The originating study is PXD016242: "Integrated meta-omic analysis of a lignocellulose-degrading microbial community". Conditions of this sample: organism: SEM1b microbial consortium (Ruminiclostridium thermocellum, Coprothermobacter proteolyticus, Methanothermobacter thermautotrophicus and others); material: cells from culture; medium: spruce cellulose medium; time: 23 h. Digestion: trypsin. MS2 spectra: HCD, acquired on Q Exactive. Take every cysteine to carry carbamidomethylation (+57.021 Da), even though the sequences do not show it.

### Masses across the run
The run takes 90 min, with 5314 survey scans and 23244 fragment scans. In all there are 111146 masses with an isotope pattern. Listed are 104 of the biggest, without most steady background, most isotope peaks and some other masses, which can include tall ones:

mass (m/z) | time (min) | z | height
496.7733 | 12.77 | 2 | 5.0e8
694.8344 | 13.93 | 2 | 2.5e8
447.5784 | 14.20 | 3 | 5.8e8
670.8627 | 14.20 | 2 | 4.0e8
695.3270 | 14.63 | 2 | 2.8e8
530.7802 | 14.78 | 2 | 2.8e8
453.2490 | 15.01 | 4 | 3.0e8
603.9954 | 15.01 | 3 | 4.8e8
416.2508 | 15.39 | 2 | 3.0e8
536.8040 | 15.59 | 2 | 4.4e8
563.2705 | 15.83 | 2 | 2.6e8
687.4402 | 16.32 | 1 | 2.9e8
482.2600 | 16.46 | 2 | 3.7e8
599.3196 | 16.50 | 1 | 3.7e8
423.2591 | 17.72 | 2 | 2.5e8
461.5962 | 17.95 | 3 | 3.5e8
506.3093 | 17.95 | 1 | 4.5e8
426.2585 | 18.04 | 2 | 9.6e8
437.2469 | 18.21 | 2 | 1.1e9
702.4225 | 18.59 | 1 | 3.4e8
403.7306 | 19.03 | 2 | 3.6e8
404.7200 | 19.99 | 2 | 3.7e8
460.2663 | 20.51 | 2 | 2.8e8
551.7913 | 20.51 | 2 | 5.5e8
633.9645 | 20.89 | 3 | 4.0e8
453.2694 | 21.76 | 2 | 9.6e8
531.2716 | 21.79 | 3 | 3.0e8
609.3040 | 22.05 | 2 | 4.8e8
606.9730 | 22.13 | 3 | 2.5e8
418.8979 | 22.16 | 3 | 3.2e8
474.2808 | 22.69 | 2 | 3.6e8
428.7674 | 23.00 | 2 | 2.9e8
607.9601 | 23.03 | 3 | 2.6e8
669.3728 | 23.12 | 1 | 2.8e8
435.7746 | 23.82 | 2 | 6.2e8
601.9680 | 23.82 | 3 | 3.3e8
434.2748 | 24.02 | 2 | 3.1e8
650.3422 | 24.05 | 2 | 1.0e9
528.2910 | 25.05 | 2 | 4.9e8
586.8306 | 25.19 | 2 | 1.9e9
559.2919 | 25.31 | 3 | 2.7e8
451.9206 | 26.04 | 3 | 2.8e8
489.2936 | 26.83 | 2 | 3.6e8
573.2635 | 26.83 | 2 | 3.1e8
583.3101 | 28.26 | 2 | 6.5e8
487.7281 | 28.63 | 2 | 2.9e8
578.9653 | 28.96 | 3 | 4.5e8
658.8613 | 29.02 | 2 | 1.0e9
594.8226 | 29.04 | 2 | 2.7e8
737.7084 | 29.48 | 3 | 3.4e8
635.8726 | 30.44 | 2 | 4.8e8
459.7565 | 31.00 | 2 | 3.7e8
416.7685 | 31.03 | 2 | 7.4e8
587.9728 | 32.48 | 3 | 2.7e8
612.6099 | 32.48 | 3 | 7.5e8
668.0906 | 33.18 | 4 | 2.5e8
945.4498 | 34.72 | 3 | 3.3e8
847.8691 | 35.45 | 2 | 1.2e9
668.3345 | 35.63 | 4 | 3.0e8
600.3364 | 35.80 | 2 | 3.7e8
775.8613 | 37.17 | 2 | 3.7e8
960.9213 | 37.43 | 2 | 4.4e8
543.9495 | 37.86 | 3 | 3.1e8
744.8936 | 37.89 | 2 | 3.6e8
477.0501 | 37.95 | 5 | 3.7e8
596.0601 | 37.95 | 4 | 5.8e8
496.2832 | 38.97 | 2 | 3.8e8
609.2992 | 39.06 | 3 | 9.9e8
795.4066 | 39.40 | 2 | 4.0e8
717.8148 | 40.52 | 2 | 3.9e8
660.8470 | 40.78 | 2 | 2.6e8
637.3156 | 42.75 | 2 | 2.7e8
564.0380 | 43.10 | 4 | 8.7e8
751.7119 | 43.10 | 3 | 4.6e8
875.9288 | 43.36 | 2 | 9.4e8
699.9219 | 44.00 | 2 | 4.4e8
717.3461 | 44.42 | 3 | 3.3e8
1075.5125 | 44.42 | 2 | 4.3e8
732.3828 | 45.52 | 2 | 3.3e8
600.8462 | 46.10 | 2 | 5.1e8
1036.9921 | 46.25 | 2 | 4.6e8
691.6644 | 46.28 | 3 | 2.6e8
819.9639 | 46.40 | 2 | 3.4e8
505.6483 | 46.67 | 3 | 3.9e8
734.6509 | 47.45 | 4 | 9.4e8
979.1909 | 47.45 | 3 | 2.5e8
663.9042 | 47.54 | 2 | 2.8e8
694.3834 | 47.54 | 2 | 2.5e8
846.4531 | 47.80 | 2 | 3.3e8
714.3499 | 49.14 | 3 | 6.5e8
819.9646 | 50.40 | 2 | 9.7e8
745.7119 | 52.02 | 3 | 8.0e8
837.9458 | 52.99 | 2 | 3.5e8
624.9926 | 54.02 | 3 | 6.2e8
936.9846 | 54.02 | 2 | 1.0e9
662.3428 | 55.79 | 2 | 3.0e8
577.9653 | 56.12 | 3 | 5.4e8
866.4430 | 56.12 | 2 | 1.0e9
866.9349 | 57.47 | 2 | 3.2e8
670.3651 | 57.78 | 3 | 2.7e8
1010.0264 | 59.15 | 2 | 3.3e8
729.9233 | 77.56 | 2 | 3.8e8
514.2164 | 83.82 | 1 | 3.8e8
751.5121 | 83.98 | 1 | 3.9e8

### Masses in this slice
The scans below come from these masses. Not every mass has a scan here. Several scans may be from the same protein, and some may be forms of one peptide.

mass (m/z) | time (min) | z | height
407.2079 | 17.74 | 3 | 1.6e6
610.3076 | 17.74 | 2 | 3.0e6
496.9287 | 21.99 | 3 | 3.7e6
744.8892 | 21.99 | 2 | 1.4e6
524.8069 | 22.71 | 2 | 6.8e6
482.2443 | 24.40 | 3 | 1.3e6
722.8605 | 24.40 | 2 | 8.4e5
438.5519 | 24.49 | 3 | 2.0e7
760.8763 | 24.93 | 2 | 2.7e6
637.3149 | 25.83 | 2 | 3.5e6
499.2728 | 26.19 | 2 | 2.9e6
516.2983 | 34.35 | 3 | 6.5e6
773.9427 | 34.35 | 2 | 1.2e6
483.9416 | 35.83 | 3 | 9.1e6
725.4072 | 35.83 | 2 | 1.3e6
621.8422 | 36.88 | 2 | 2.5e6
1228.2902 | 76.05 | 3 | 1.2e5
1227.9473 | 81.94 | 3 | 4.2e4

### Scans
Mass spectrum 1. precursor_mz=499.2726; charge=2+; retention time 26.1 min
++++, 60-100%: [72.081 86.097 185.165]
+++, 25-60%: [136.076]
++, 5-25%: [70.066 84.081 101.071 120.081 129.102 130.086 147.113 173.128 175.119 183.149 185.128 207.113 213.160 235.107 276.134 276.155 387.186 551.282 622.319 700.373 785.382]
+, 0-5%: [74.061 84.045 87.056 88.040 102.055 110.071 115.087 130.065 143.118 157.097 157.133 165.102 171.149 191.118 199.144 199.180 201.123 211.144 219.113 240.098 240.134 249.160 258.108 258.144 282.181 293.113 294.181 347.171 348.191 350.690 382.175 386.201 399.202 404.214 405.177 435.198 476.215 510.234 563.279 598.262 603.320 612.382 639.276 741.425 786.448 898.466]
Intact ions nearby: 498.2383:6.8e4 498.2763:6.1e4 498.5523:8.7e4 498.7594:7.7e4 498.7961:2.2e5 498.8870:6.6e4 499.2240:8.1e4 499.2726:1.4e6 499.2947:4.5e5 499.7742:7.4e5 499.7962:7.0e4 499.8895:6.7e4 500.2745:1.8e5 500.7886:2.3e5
Peak labels: y1 147.113; y2 276.155; y3 404.214; y4 551.282; y5 622.319; y6 785.382; y7 898.466; b2 213.160; y1-H2O 129.102; y1-NH3 130.086; y2-H2O 258.144; y3-H2O 386.201; y3-NH3 387.186; a2 185.165; internal AF-CO 191.118; internal YA-CO 207.113; internal AF 219.113; internal YA 235.107; internal QE-H2O 240.098; internal QE 258.108; internal FQ 276.134; internal AFQ 347.171; internal LYA 348.191; internal YAF 382.175; internal FQE 405.177; internal AFQE 476.215; internal YAFQ 510.234; V immonium 72.081; E-H2O immonium 84.045; K-NH3 immonium 84.081; L/I immonium 86.097; Q immonium 101.071; E immonium 102.055; F immonium 120.081; Y immonium 136.076
Assignment: VLYAFQEK
Certainty: very strong, 99%
Source protein: Bifunctional protein GlmU (glmU, A3DIP9, Acetivibrio thermocellus)

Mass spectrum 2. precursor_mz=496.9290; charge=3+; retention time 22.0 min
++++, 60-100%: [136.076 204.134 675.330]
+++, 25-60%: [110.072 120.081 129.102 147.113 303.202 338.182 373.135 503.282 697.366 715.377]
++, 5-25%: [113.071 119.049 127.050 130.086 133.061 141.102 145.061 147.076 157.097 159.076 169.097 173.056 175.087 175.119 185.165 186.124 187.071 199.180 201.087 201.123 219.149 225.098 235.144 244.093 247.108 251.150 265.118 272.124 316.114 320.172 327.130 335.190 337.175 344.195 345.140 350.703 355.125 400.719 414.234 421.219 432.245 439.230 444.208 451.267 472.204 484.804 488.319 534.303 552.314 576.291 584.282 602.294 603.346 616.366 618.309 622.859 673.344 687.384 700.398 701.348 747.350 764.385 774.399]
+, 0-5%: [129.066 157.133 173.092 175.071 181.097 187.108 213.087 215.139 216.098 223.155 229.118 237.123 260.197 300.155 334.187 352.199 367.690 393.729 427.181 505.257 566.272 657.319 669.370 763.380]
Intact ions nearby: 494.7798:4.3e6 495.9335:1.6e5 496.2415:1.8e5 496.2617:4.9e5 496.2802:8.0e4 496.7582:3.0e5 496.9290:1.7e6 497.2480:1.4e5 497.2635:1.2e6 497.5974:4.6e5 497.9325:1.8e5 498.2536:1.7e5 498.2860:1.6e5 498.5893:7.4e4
Peak labels: y1 147.113; y2 204.134; y3 303.202; y4 432.245; y5 503.282; y6 618.309; y7 675.330; y8 774.399; b2 201.123; b3 338.182; b4 451.267; b5 552.314; b6 715.377; y1-H2O 129.102; y1-NH3 130.086; y2-H2O 186.124; y2-NH3 187.108; y4-H2O 414.234; y7-H2O 657.319; b3-H2O 320.172; b5-H2O 534.303; b6-H2O 697.366; a6 687.384; internal GD-CO 145.061; internal VG 157.097; internal DA-CO 159.076; internal GD 173.056; internal AE-CO 173.092; internal DA 187.071; internal AE 201.087; internal LT 215.139; internal HL-CO 223.155; internal SH 225.098; internal EV 229.118; internal TY-CO 237.123; internal GDA 244.093; internal TY-H2O 247.108; internal HL 251.150; internal TY 265.118; internal VGD 272.124; internal AEV 300.155; internal DAE 316.114; internal HLT-H2O 334.187; internal HLT 352.199; internal GDAE 373.135; internal SHLT 439.230; H immonium 110.072; Y immonium 136.076
Assignment: ISHLTYVGDAEVGK
Certainty: very strong, 99%
Source protein: Bifunctional protein GlmU (glmU, A3DIP9, Acetivibrio thermocellus)

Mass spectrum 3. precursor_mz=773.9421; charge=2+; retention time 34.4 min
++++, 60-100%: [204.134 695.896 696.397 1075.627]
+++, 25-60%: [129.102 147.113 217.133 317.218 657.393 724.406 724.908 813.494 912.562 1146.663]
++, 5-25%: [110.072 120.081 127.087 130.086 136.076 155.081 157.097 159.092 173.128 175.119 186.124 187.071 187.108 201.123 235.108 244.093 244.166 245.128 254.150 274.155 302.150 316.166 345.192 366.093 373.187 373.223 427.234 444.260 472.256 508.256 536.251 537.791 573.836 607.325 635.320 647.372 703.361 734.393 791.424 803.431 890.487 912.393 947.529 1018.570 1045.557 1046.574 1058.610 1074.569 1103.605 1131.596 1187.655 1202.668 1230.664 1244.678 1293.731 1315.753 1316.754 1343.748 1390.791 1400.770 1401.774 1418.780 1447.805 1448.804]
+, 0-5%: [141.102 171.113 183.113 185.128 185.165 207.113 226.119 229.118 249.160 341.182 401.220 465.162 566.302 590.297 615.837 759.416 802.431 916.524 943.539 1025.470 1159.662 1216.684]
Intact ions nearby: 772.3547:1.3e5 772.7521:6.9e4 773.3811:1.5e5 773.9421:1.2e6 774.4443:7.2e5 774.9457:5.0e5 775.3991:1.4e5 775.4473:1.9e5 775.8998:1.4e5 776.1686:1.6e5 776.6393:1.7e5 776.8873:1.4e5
Peak labels: y1 147.113; y2 204.134; y3 317.218; y7 657.393; y8 813.494; y9 912.562; y10 1075.627; y11 1146.663; y11^2+ 573.836; y12 1293.731; y12^2+ 647.372; y13 1390.791; y13^2+ 695.896; y14 1447.805; y14^2+ 724.406; b2 157.097; b3 254.150; b4 401.220; b5 472.256; b6 635.320; b7 734.393; b8 890.487; b11 1131.596; b11^2+ 566.302; b12 1230.664; b12^2+ 615.837; b13 1343.748; b14 1400.770; y1-NH3 130.086; y2-H2O 186.124; y2-NH3 187.108; b12-NH3^2+ 607.325; a2 129.102; a4 373.223; a5 444.260; a11 1103.605; a12 1202.668; a13 1315.753; internal GP-CO 127.087; internal GP 155.081; internal IG 171.113; internal AY-CO 207.113; internal PF-CO 217.133; internal AY 235.108; internal PF 245.128; internal GPF 302.150; internal PFA 316.166; internal PGSV 341.182; internal GPFA 373.187; F immonium 120.081; Y immonium 136.076; y13^2+ M+1 696.397; y14^2+ M+1 724.908; a13 M+1 1316.754; b14 M+1 1401.774; y14 M+1 1448.804
Assignment: VGPFAYVRPGSVIGK
Certainty: very strong, 98%
Source protein: Bifunctional protein GlmU (glmU, A3DIP9, Acetivibrio thermocellus)

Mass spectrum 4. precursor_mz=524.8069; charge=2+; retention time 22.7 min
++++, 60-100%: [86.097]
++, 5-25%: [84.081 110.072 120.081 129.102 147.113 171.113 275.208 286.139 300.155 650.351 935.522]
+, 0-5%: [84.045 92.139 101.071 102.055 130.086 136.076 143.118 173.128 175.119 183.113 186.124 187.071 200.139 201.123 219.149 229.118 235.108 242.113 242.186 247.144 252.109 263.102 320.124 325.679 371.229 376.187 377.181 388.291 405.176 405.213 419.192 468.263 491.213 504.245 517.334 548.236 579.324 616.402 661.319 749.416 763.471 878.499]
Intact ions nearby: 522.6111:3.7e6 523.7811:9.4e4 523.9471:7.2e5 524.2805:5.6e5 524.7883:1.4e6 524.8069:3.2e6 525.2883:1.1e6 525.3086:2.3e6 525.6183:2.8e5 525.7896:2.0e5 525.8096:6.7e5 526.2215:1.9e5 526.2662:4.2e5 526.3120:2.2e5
Peak labels: y1 147.113; y2 275.208; y3 388.291; y4 517.334; y5 616.402; y6 763.471; y7 878.499; y8 935.522; y8^2+ 468.263; b2 171.113; b3 286.139; b6 661.319; y1-H2O 129.102; y1-NH3 130.086; a2 143.118; internal VE-CO 201.123; internal FV-CO 219.149; internal VE 229.118; internal DF-CO 235.108; internal IK 242.186; internal FV 247.144; internal DF 263.102; internal GDF 320.124; internal EIK 371.229; internal FVE 376.187; internal GDFV 419.192; internal DFVE 491.213; E-H2O immonium 84.045; K-NH3 immonium 84.081; L/I immonium 86.097; E immonium 102.055; F immonium 120.081
Assignment: IGDFVEIKK
Certainty: very strong, 99%
Source protein: Bifunctional protein GlmU (glmU, A3DIP9, Acetivibrio thermocellus)

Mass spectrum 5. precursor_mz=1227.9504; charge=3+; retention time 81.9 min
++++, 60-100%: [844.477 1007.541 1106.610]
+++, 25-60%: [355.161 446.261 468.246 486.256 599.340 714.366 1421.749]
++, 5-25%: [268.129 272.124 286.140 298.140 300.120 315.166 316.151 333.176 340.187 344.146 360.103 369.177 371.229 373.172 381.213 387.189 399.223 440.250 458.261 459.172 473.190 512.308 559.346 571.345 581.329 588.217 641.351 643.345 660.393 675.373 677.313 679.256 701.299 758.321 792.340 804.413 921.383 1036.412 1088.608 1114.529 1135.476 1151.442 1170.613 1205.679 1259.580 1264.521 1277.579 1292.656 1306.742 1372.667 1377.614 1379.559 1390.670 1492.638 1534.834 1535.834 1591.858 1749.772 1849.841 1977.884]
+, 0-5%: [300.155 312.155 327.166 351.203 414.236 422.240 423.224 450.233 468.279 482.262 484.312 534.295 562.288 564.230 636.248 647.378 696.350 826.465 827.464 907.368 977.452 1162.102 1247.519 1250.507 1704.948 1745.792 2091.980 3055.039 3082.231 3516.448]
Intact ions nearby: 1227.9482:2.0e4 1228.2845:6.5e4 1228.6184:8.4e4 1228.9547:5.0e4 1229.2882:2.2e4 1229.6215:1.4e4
Peak labels: y3 333.176; y4 446.261; y5 559.346; y6 660.393; y8 844.477; y9 1007.541; y10 1106.610; y11 1205.679; y13 1421.749; y14 1534.834; y15 1591.858; y16 1704.948; b3 272.124; b4 373.172; b5 486.256; b6 599.340; b7 714.366; b11 1114.529; b12 1277.579; b13 1390.670; b16 1749.772; b18 1977.884; y3-H2O 315.166; y3-NH3 316.151; y8-H2O 826.465; y10-H2O 1088.608; b4-H2O 355.161; b5-H2O 468.246; b6-H2O 581.329; b7-H2O 696.350; b12-H2O 1259.580; b13-H2O 1372.667; a5 458.261; a6 571.345; internal GID 286.140; internal PDS 300.120; internal EIG 300.155; internal EDV 344.146; internal DED 360.103; internal GVTI 371.229; internal GIDT 387.189; internal VEIG 399.223; internal DEDV 459.172; internal IDED 473.190; internal PSTII 512.308; internal PDSTY 564.230; internal PSTIIE 641.351; internal PDSTYI 677.313; y8-H2O M+1 827.464; y14 M+1 1535.834
Assignment: N[+0.9840]GVTIIDPDSTYIDEDVEIGIDTVVYPSTIIEGK
Certainty: very strong, 99%
Source protein: Bifunctional protein GlmU (glmU, A3DIP9, Acetivibrio thermocellus)

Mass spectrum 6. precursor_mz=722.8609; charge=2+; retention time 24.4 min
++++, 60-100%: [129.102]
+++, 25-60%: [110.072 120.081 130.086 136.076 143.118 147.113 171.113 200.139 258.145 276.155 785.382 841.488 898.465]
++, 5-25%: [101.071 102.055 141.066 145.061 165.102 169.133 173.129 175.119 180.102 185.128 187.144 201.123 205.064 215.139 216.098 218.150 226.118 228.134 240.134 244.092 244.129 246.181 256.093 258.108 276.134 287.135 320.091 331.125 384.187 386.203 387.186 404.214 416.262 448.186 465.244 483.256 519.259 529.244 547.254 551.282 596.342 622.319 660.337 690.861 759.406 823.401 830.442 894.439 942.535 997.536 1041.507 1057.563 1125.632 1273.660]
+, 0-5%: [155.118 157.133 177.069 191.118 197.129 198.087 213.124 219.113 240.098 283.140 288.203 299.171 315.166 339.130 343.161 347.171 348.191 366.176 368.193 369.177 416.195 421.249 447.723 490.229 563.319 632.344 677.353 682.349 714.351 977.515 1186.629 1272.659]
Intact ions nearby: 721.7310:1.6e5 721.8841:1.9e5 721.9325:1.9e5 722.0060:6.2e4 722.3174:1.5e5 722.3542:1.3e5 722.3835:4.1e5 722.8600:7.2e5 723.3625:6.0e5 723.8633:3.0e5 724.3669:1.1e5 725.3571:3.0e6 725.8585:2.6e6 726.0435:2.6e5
Compared with scan 1, this peptide measures about 447.18 Da heavier. Recurring here: scan 1's y1, y2, y3, y4, y5, y6 and y7. Moved by the same mass: that scan's b2 to 660.337 (b6 here).
Peak labels: y1 147.113; y2 276.155; y3 404.214; y4 551.282; y5 622.319; y6 785.382; y7 898.465; y8 997.536; y9 1125.632; y9^2+ 563.319; b2 205.064; b3 320.091; b4 448.186; b5 547.254; b6 660.337; b7 823.401; b8 894.439; b8^2+ 447.723; b9 1041.507; y1-H2O 129.102; y1-NH3 130.086; y2-H2O 258.145; y3-H2O 386.203; y3-NH3 387.186; y6-H2O^2+ 384.187; b2-CH4SO 141.066; b3-CH4SO 256.093; b5-CH4SO 483.256; b5-H2O 529.244; b6-CH4SO 596.342; b7-CH4SO 759.406; b8-CH4SO 830.442; b9-CH4SO 977.515; a2 177.069; a5 519.259; a6 632.344; parent-CH4SO^2+ 690.861; parent-NH3^2+ 714.351; internal AF-CO 191.118; internal AF 219.113; internal QE-H2O 240.098; internal DK 244.129; internal QE 258.108; internal FQ 276.134; internal AFQ 347.171; internal LYA 348.191; Q immonium 101.071; E immonium 102.055; F immonium 120.081; Y immonium 136.076
Assignment: M[+15.9949]GDKVLYAFQEK
Certainty: very strong, 99%
Source protein: Bifunctional protein GlmU (glmU, A3DIP9, Acetivibrio thermocellus)
Looks chimeric with: VASGADTPTNIQLR (2+), giving b2 171.113; y1 175.119; y2 288.203; b4 315.166; y3 416.262; y7 841.488; y8 942.535; y9 1057.563; y12 1272.659

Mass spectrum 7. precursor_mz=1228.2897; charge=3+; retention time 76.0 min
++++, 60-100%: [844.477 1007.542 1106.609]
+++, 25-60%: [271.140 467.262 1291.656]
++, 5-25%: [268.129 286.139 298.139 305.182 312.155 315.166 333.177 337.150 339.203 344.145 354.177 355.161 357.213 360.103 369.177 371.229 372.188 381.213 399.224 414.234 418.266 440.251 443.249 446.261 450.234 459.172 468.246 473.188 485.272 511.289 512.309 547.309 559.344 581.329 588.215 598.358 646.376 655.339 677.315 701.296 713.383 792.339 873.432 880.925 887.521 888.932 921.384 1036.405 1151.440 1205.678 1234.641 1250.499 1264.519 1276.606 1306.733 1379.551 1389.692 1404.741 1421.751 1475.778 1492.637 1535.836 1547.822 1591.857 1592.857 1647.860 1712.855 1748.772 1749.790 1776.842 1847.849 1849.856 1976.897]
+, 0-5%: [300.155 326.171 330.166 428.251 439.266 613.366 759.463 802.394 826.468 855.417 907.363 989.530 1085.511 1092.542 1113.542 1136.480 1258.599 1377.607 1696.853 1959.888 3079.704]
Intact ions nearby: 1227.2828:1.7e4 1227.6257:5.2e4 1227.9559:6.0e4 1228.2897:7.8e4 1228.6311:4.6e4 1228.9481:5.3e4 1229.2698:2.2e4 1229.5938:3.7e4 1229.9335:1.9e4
Peak labels: y3 333.177; y4 446.261; y5 559.344; y8 844.477; y9 1007.542; y10 1106.609; y11 1205.678; y12 1306.733; y13 1421.751; y15 1591.857; b3 271.140; b4 372.188; b5 485.272; b6 598.358; b7 713.383; b11 1113.542; b12 1276.606; b13 1389.692; b16 1748.772; b17 1847.849; b18 1976.897; y3-H2O 315.166; y4-H2O 428.251; y8-H2O 826.468; y9-H2O 989.530; y31-H2O^2+ 1696.853; b4-H2O 354.177; b4-NH3 355.161; b5-H2O 467.262; b5-NH3 468.246; b6-NH3 581.329; b12-H2O 1258.599; b18-NH3 1959.888; internal GID 286.139; internal EIG 300.155; internal IDT-H2O 312.155; internal IDP 326.171; internal IDT 330.166; internal EDV 344.145; internal DED 360.103; internal GVTI 371.229; internal VEIG 399.224; internal TIID 443.249; internal DEDV 459.172; internal IDED 473.188; internal PSTII 512.309; internal PDSTYI 677.315; y15 M+1 1592.857; b16 M+1 1749.790
Assignment: NGVTIIDPDSTYIDEDVEIGIDTVVYPSTIIEGK picked at isotope +2
Certainty: very strong, 99%
Source protein: Bifunctional protein GlmU (glmU, A3DIP9, Acetivibrio thermocellus)

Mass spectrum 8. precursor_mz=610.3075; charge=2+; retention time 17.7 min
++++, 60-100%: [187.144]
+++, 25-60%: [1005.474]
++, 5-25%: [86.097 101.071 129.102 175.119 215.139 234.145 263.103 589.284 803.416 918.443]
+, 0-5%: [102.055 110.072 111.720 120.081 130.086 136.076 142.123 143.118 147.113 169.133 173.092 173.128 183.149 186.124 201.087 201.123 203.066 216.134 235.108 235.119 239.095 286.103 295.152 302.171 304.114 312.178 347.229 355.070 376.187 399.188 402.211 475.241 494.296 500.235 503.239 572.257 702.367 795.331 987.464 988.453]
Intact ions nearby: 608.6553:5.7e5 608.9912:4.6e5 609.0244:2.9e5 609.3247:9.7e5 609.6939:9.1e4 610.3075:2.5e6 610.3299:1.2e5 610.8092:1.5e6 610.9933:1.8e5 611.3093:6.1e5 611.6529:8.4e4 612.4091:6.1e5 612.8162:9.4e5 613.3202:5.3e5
Peak labels: y1 175.119; y2 312.178; y3 475.241; y4 589.284; y5 702.367; y6 803.416; y6^2+ 402.211; y7 918.443; y8 1005.474; y8^2+ 503.239; b2 215.139; b3 302.171; y2-NH3 295.152; y4-NH3 572.257; y8-H2O 987.464; y8-NH3 988.453; b4-H2O 399.188; b5-H2O 500.235; a2 187.144; internal IS-CO 173.128; internal IS 201.123; internal SD 203.066; internal SDT-H2O 286.103; internal SDT 304.114; L/I immonium 86.097; H immonium 110.072; Y immonium 136.076
Assignment: TISDTINYHR
Certainty: very strong, 99%
Source protein: Bifunctional protein GlmU (glmU, A3DIP9, Acetivibrio thermocellus)

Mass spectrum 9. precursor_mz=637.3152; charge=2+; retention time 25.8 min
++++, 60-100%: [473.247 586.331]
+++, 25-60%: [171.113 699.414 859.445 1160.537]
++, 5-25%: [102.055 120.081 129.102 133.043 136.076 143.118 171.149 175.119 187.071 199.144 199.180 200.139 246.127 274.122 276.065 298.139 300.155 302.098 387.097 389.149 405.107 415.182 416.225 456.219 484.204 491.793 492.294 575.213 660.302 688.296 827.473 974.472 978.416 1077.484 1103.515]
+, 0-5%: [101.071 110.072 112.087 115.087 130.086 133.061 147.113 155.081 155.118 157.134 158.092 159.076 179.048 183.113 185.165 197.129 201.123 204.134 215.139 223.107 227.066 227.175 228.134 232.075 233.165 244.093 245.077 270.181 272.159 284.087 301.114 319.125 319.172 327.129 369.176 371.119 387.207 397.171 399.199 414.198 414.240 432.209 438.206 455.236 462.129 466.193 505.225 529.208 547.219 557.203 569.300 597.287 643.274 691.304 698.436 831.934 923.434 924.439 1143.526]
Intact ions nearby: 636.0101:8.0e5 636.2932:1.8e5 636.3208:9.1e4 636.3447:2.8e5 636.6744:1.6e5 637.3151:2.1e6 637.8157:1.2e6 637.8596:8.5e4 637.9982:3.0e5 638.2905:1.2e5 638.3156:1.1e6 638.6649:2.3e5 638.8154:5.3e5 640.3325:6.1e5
Peak labels: y1 175.119; y3 319.172; y4 416.225; y5 473.247; y6 586.331; y7 699.414; y8 859.445; y9 974.472; y10 1103.515; y11 1160.537; b2 171.113; b3 300.155; b4 415.182; b5 575.213; b6 688.296; y1-NH3 158.092; y4-NH3 399.199; y5-H2O 455.236; y5-NH3 456.219; y6-NH3 569.300; b4-H2O 397.171; b5-H2O 557.203; a2 143.118; a3 272.159; a5 547.219; a6 660.302; internal GP 155.081; internal GE-CO 159.076; internal GE 187.071; internal II-CO 199.180; internal ED-H2O 227.066; internal II 227.175; internal ED 245.077; internal CI-CO 246.127; internal CI 274.122; internal DC 276.065; internal GED-H2O 284.087; internal GED 302.098; internal EDC-H2O 387.097; internal CII 387.207; internal DCI 389.149; internal EDC 405.107; internal GEDC 462.129; E immonium 102.055; R-NH3 immonium 112.087; C(cam) immonium 133.043
Assignment: IGEDCIIGPGSR
Certainty: very strong, 99%
Source protein: Bifunctional protein GlmU (glmU, A3DIP9, Acetivibrio thermocellus)

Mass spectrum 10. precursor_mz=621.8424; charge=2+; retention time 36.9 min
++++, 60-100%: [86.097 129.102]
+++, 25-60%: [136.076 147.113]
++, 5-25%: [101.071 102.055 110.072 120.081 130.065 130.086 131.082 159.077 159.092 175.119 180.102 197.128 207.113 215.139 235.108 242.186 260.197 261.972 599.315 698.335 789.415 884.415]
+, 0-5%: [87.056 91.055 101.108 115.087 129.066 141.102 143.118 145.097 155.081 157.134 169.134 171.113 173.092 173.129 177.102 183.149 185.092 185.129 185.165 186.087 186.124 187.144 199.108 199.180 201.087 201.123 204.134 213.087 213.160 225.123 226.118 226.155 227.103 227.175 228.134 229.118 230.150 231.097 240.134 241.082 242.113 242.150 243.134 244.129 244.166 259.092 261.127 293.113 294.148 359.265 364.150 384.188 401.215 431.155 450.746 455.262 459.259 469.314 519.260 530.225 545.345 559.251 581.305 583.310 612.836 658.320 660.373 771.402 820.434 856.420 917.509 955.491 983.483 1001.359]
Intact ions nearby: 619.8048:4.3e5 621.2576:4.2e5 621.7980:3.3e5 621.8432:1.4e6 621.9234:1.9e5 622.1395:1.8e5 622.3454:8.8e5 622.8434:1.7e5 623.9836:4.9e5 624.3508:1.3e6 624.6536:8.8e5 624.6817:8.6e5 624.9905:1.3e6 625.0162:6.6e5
Peak labels: y1 147.113; y2 260.197; y3 359.265; y4 545.345; y5 660.373; y6 789.415; y7 917.509; y7^2+ 459.259; b2 213.087; b5 583.310; b6 698.335; b7 884.415; b8 983.483; y1-H2O 129.102; y1-NH3 130.086; y2-H2O 242.186; y6-H2O 771.402; y7-NH3^2+ 450.746; a2 185.092; a7 856.420; a8 955.491; parent-H2O^2+ 612.836; internal EDW 431.155; internal EDWV 530.225; internal KEDW 559.251; L/I immonium 86.097; Q immonium 101.071; K immonium 101.108; E immonium 102.055; W immonium 159.092
Assignment: [-17.0265]-QTIKEDWVIK
Certainty: very strong, 99%
Source protein: Bifunctional protein GlmU (glmU, A3DIP9, Acetivibrio thermocellus)

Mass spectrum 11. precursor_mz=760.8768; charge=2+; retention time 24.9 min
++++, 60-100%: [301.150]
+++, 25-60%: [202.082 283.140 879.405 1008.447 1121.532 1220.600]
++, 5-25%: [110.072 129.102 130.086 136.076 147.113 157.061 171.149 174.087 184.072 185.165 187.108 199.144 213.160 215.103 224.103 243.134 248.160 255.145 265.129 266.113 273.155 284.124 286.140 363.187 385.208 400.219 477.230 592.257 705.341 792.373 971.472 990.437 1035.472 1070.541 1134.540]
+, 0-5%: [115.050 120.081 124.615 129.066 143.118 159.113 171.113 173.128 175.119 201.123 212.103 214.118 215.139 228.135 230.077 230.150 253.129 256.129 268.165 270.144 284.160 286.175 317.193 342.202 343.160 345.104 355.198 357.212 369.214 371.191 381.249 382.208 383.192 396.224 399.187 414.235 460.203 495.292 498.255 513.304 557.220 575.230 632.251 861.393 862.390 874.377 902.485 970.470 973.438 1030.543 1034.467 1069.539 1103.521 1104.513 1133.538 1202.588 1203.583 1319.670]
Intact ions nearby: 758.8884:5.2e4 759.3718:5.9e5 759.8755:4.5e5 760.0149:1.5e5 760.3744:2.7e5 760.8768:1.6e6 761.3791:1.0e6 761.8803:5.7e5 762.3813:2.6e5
Peak labels: y1 147.113; y2 248.160; y3 363.187; y4 477.230; y5 592.257; y6 705.341; y7 792.373; y8 879.405; y9 1008.447; y10 1121.532; y11 1220.600; y12 1319.670; b2 202.082; b3 301.150; b4 400.219; b5 513.304; y1-H2O 129.102; y1-NH3 130.086; y2-H2O 230.150; y4-NH3 460.203; y5-NH3 575.230; y8-H2O 861.393; y9-H2O 990.437; y10-H2O 1103.521; y10-NH3 1104.513; y11-H2O 1202.588; y11-NH3 1203.583; b2-H2O 184.072; b3-H2O 283.140; b3-NH3 284.124; b4-H2O 382.208; b4-NH3 383.192; b5-H2O 495.292; a2 174.087; a3 273.155; internal SV-CO 159.113; internal VV-CO 171.149; internal SI-CO 173.128; internal VL-CO 185.165; internal SV 187.108; internal VV 199.144; internal SI 201.123; internal VL 213.160; internal LE-CO 215.139; internal DN 230.077; internal LE 243.134; internal SVV-H2O 268.165; internal SVV 286.175; internal VLE 342.202; internal IDN 343.160; internal DND 345.104
Assignment: NSVVLESSIDNDTK
Certainty: very strong, 99%
Source protein: Bifunctional protein GlmU (glmU, A3DIP9, Acetivibrio thermocellus)

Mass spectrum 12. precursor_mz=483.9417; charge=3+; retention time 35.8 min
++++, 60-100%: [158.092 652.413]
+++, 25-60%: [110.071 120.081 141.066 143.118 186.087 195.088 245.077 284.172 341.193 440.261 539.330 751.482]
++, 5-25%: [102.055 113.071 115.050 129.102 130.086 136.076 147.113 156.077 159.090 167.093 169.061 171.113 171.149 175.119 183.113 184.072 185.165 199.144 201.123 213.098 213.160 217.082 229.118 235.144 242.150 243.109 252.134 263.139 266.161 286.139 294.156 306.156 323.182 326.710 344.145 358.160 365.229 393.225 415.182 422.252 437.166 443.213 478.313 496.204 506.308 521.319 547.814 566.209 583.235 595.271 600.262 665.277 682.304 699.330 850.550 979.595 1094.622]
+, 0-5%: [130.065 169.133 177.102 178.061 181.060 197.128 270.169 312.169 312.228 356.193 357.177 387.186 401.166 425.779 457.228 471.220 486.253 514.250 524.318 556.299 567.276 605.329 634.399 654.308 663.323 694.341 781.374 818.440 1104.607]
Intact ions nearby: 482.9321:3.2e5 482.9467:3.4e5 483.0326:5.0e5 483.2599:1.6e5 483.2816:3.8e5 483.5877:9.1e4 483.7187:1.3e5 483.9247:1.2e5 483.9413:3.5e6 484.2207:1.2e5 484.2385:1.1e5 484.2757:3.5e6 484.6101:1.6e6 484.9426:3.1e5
Peak labels: y1 147.113; y2 284.172; y3 341.193; y4 440.261; y5 539.330; y5^2+ 270.169; y6 652.413; y6^2+ 326.710; y7 751.482; y8 850.550; y8^2+ 425.779; y9 979.595; y10 1094.622; y10^2+ 547.814; b2 186.087; b3 243.109; b4 356.193; b5 471.220; b6 600.262; b7 699.330; y1-H2O 129.102; y1-NH3 130.086; y2-H2O 266.161; y3-H2O 323.182; y4-H2O 422.252; b2-NH3 169.061; b6-NH3 583.235; b7-NH3 682.304; b8-NH3 781.374; a2 158.092; internal GI-CO 143.118; internal GH-CO 167.093; internal GI 171.113; internal VV-CO 171.149; internal VL-CO 185.165; internal GH 195.088; internal VV 199.144; internal ID-CO 201.123; internal VL 213.160; internal DE-CO 217.082; internal ID 229.118; internal AGI 242.150; internal DE 245.077; internal GID 286.139; internal VGH 294.156; internal VVL 312.228; internal DEV 344.145; internal AGID 357.177; internal IDE 358.160; internal VVGH 393.225; internal GIDE 415.182; internal DEVV 443.213; internal IDEV 457.228; E immonium 102.055; H immonium 110.071
Assignment: NAGIDEVVLVVGHK
Certainty: very strong, 99%
Source protein: Bifunctional protein GlmU (glmU, A3DIP9, Acetivibrio thermocellus)

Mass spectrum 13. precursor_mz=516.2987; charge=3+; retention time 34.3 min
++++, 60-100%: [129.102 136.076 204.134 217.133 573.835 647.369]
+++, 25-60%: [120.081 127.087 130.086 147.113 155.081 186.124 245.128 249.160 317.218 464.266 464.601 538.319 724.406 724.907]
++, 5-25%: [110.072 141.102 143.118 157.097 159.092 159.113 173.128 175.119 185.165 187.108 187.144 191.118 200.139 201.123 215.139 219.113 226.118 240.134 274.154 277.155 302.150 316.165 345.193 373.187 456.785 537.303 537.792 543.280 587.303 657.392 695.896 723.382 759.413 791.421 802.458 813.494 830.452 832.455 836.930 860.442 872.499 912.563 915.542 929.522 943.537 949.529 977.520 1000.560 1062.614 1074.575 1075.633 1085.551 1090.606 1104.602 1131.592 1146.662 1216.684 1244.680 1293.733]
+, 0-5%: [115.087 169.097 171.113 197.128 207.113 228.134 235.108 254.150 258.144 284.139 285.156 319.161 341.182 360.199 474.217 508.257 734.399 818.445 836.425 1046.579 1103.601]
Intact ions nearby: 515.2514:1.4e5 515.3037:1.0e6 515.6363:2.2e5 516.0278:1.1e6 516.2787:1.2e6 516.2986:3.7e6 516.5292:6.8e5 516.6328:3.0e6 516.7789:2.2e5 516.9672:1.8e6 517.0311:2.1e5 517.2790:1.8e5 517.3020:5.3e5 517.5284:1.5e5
Same neutral mass as scan 3, at another charge and at about the same time. Recurring here: that scan's y9, y10, y11, y11^2+, y12, y12^2+, y13^2+ and y14^2+.
Peak labels: y1 147.113; y2 204.134; y3 317.218; y3^2+ 159.113; y7 657.392; y8 813.494; y9 912.563; y9^2+ 456.785; y10 1075.633; y10^2+ 538.319; y11 1146.662; y11^2+ 573.835; y12 1293.733; y12^2+ 647.369; y13^2+ 695.896; y13^3+ 464.266; y14^2+ 724.406; b2 157.097; b3 254.150; b11 1131.592; y1-NH3 130.086; y2-H2O 186.124; y2-NH3 187.108; a2 129.102; a11 1103.601; internal GP-CO 127.087; internal IG-CO 143.118; internal GP 155.081; internal IG 171.113; internal FA-CO 191.118; internal AY-CO 207.113; internal PF-CO 217.133; internal FA 219.113; internal AY 235.108; internal PF 245.128; internal GPF 302.150; internal PFA 316.165; internal PGSV 341.182; internal GPFA 373.187; internal PFAYVR 734.399; F immonium 120.081; Y immonium 136.076; y13^3+ M+1 464.601; y14^2+ M+1 724.907; a11 M+1 1104.602
Assignment: VGPFAYVRPGSVIGK
Certainty: very strong, 99%
Source protein: Bifunctional protein GlmU (glmU, A3DIP9, Acetivibrio thermocellus)

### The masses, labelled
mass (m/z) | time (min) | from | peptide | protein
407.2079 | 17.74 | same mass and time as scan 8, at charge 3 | TISDTINYHR | glmU
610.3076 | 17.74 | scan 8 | TISDTINYHR | glmU
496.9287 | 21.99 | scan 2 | ISHLTYVGDAEVGK | glmU
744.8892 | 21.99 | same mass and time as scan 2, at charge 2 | ISHLTYVGDAEVGK | glmU
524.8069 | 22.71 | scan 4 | IGDFVEIKK | glmU
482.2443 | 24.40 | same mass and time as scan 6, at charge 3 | M[+15.9949]GDKVLYAFQEK | glmU
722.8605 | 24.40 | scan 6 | M[+15.9949]GDKVLYAFQEK | glmU
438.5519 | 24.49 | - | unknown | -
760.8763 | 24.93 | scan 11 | NSVVLESSIDNDTK | glmU
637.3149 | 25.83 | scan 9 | IGEDCIIGPGSR | glmU
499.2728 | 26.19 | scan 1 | VLYAFQEK | glmU
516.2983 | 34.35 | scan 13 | VGPFAYVRPGSVIGK | glmU
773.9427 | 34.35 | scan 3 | VGPFAYVRPGSVIGK | glmU
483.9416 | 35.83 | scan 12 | NAGIDEVVLVVGHK | glmU
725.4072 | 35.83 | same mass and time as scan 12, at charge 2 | NAGIDEVVLVVGHK | glmU
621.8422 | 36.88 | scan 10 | [-17.0265]-QTIKEDWVIK | glmU
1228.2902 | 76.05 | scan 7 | NGVTIIDPDSTYIDEDVEIGIDTVVYPSTIIEGK picked at isotope +2 | glmU
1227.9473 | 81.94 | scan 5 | N[+0.9840]GVTIIDPDSTYIDEDVEIGIDTVVYPSTIIEGK | glmU

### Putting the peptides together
- Scans 1, 2, 3, 4, 5, 6, 7, 8, 9, 10, 11, 12 and 13: 11 peptides of Bifunctional protein GlmU (glmU, A3DIP9, Acetivibrio thermocellus). These scans cover residues 43-56, 64-75, 111-120, 251-284, 287-298, 312-340, 344-352, 361-374 and 443-452 of its 461 residues.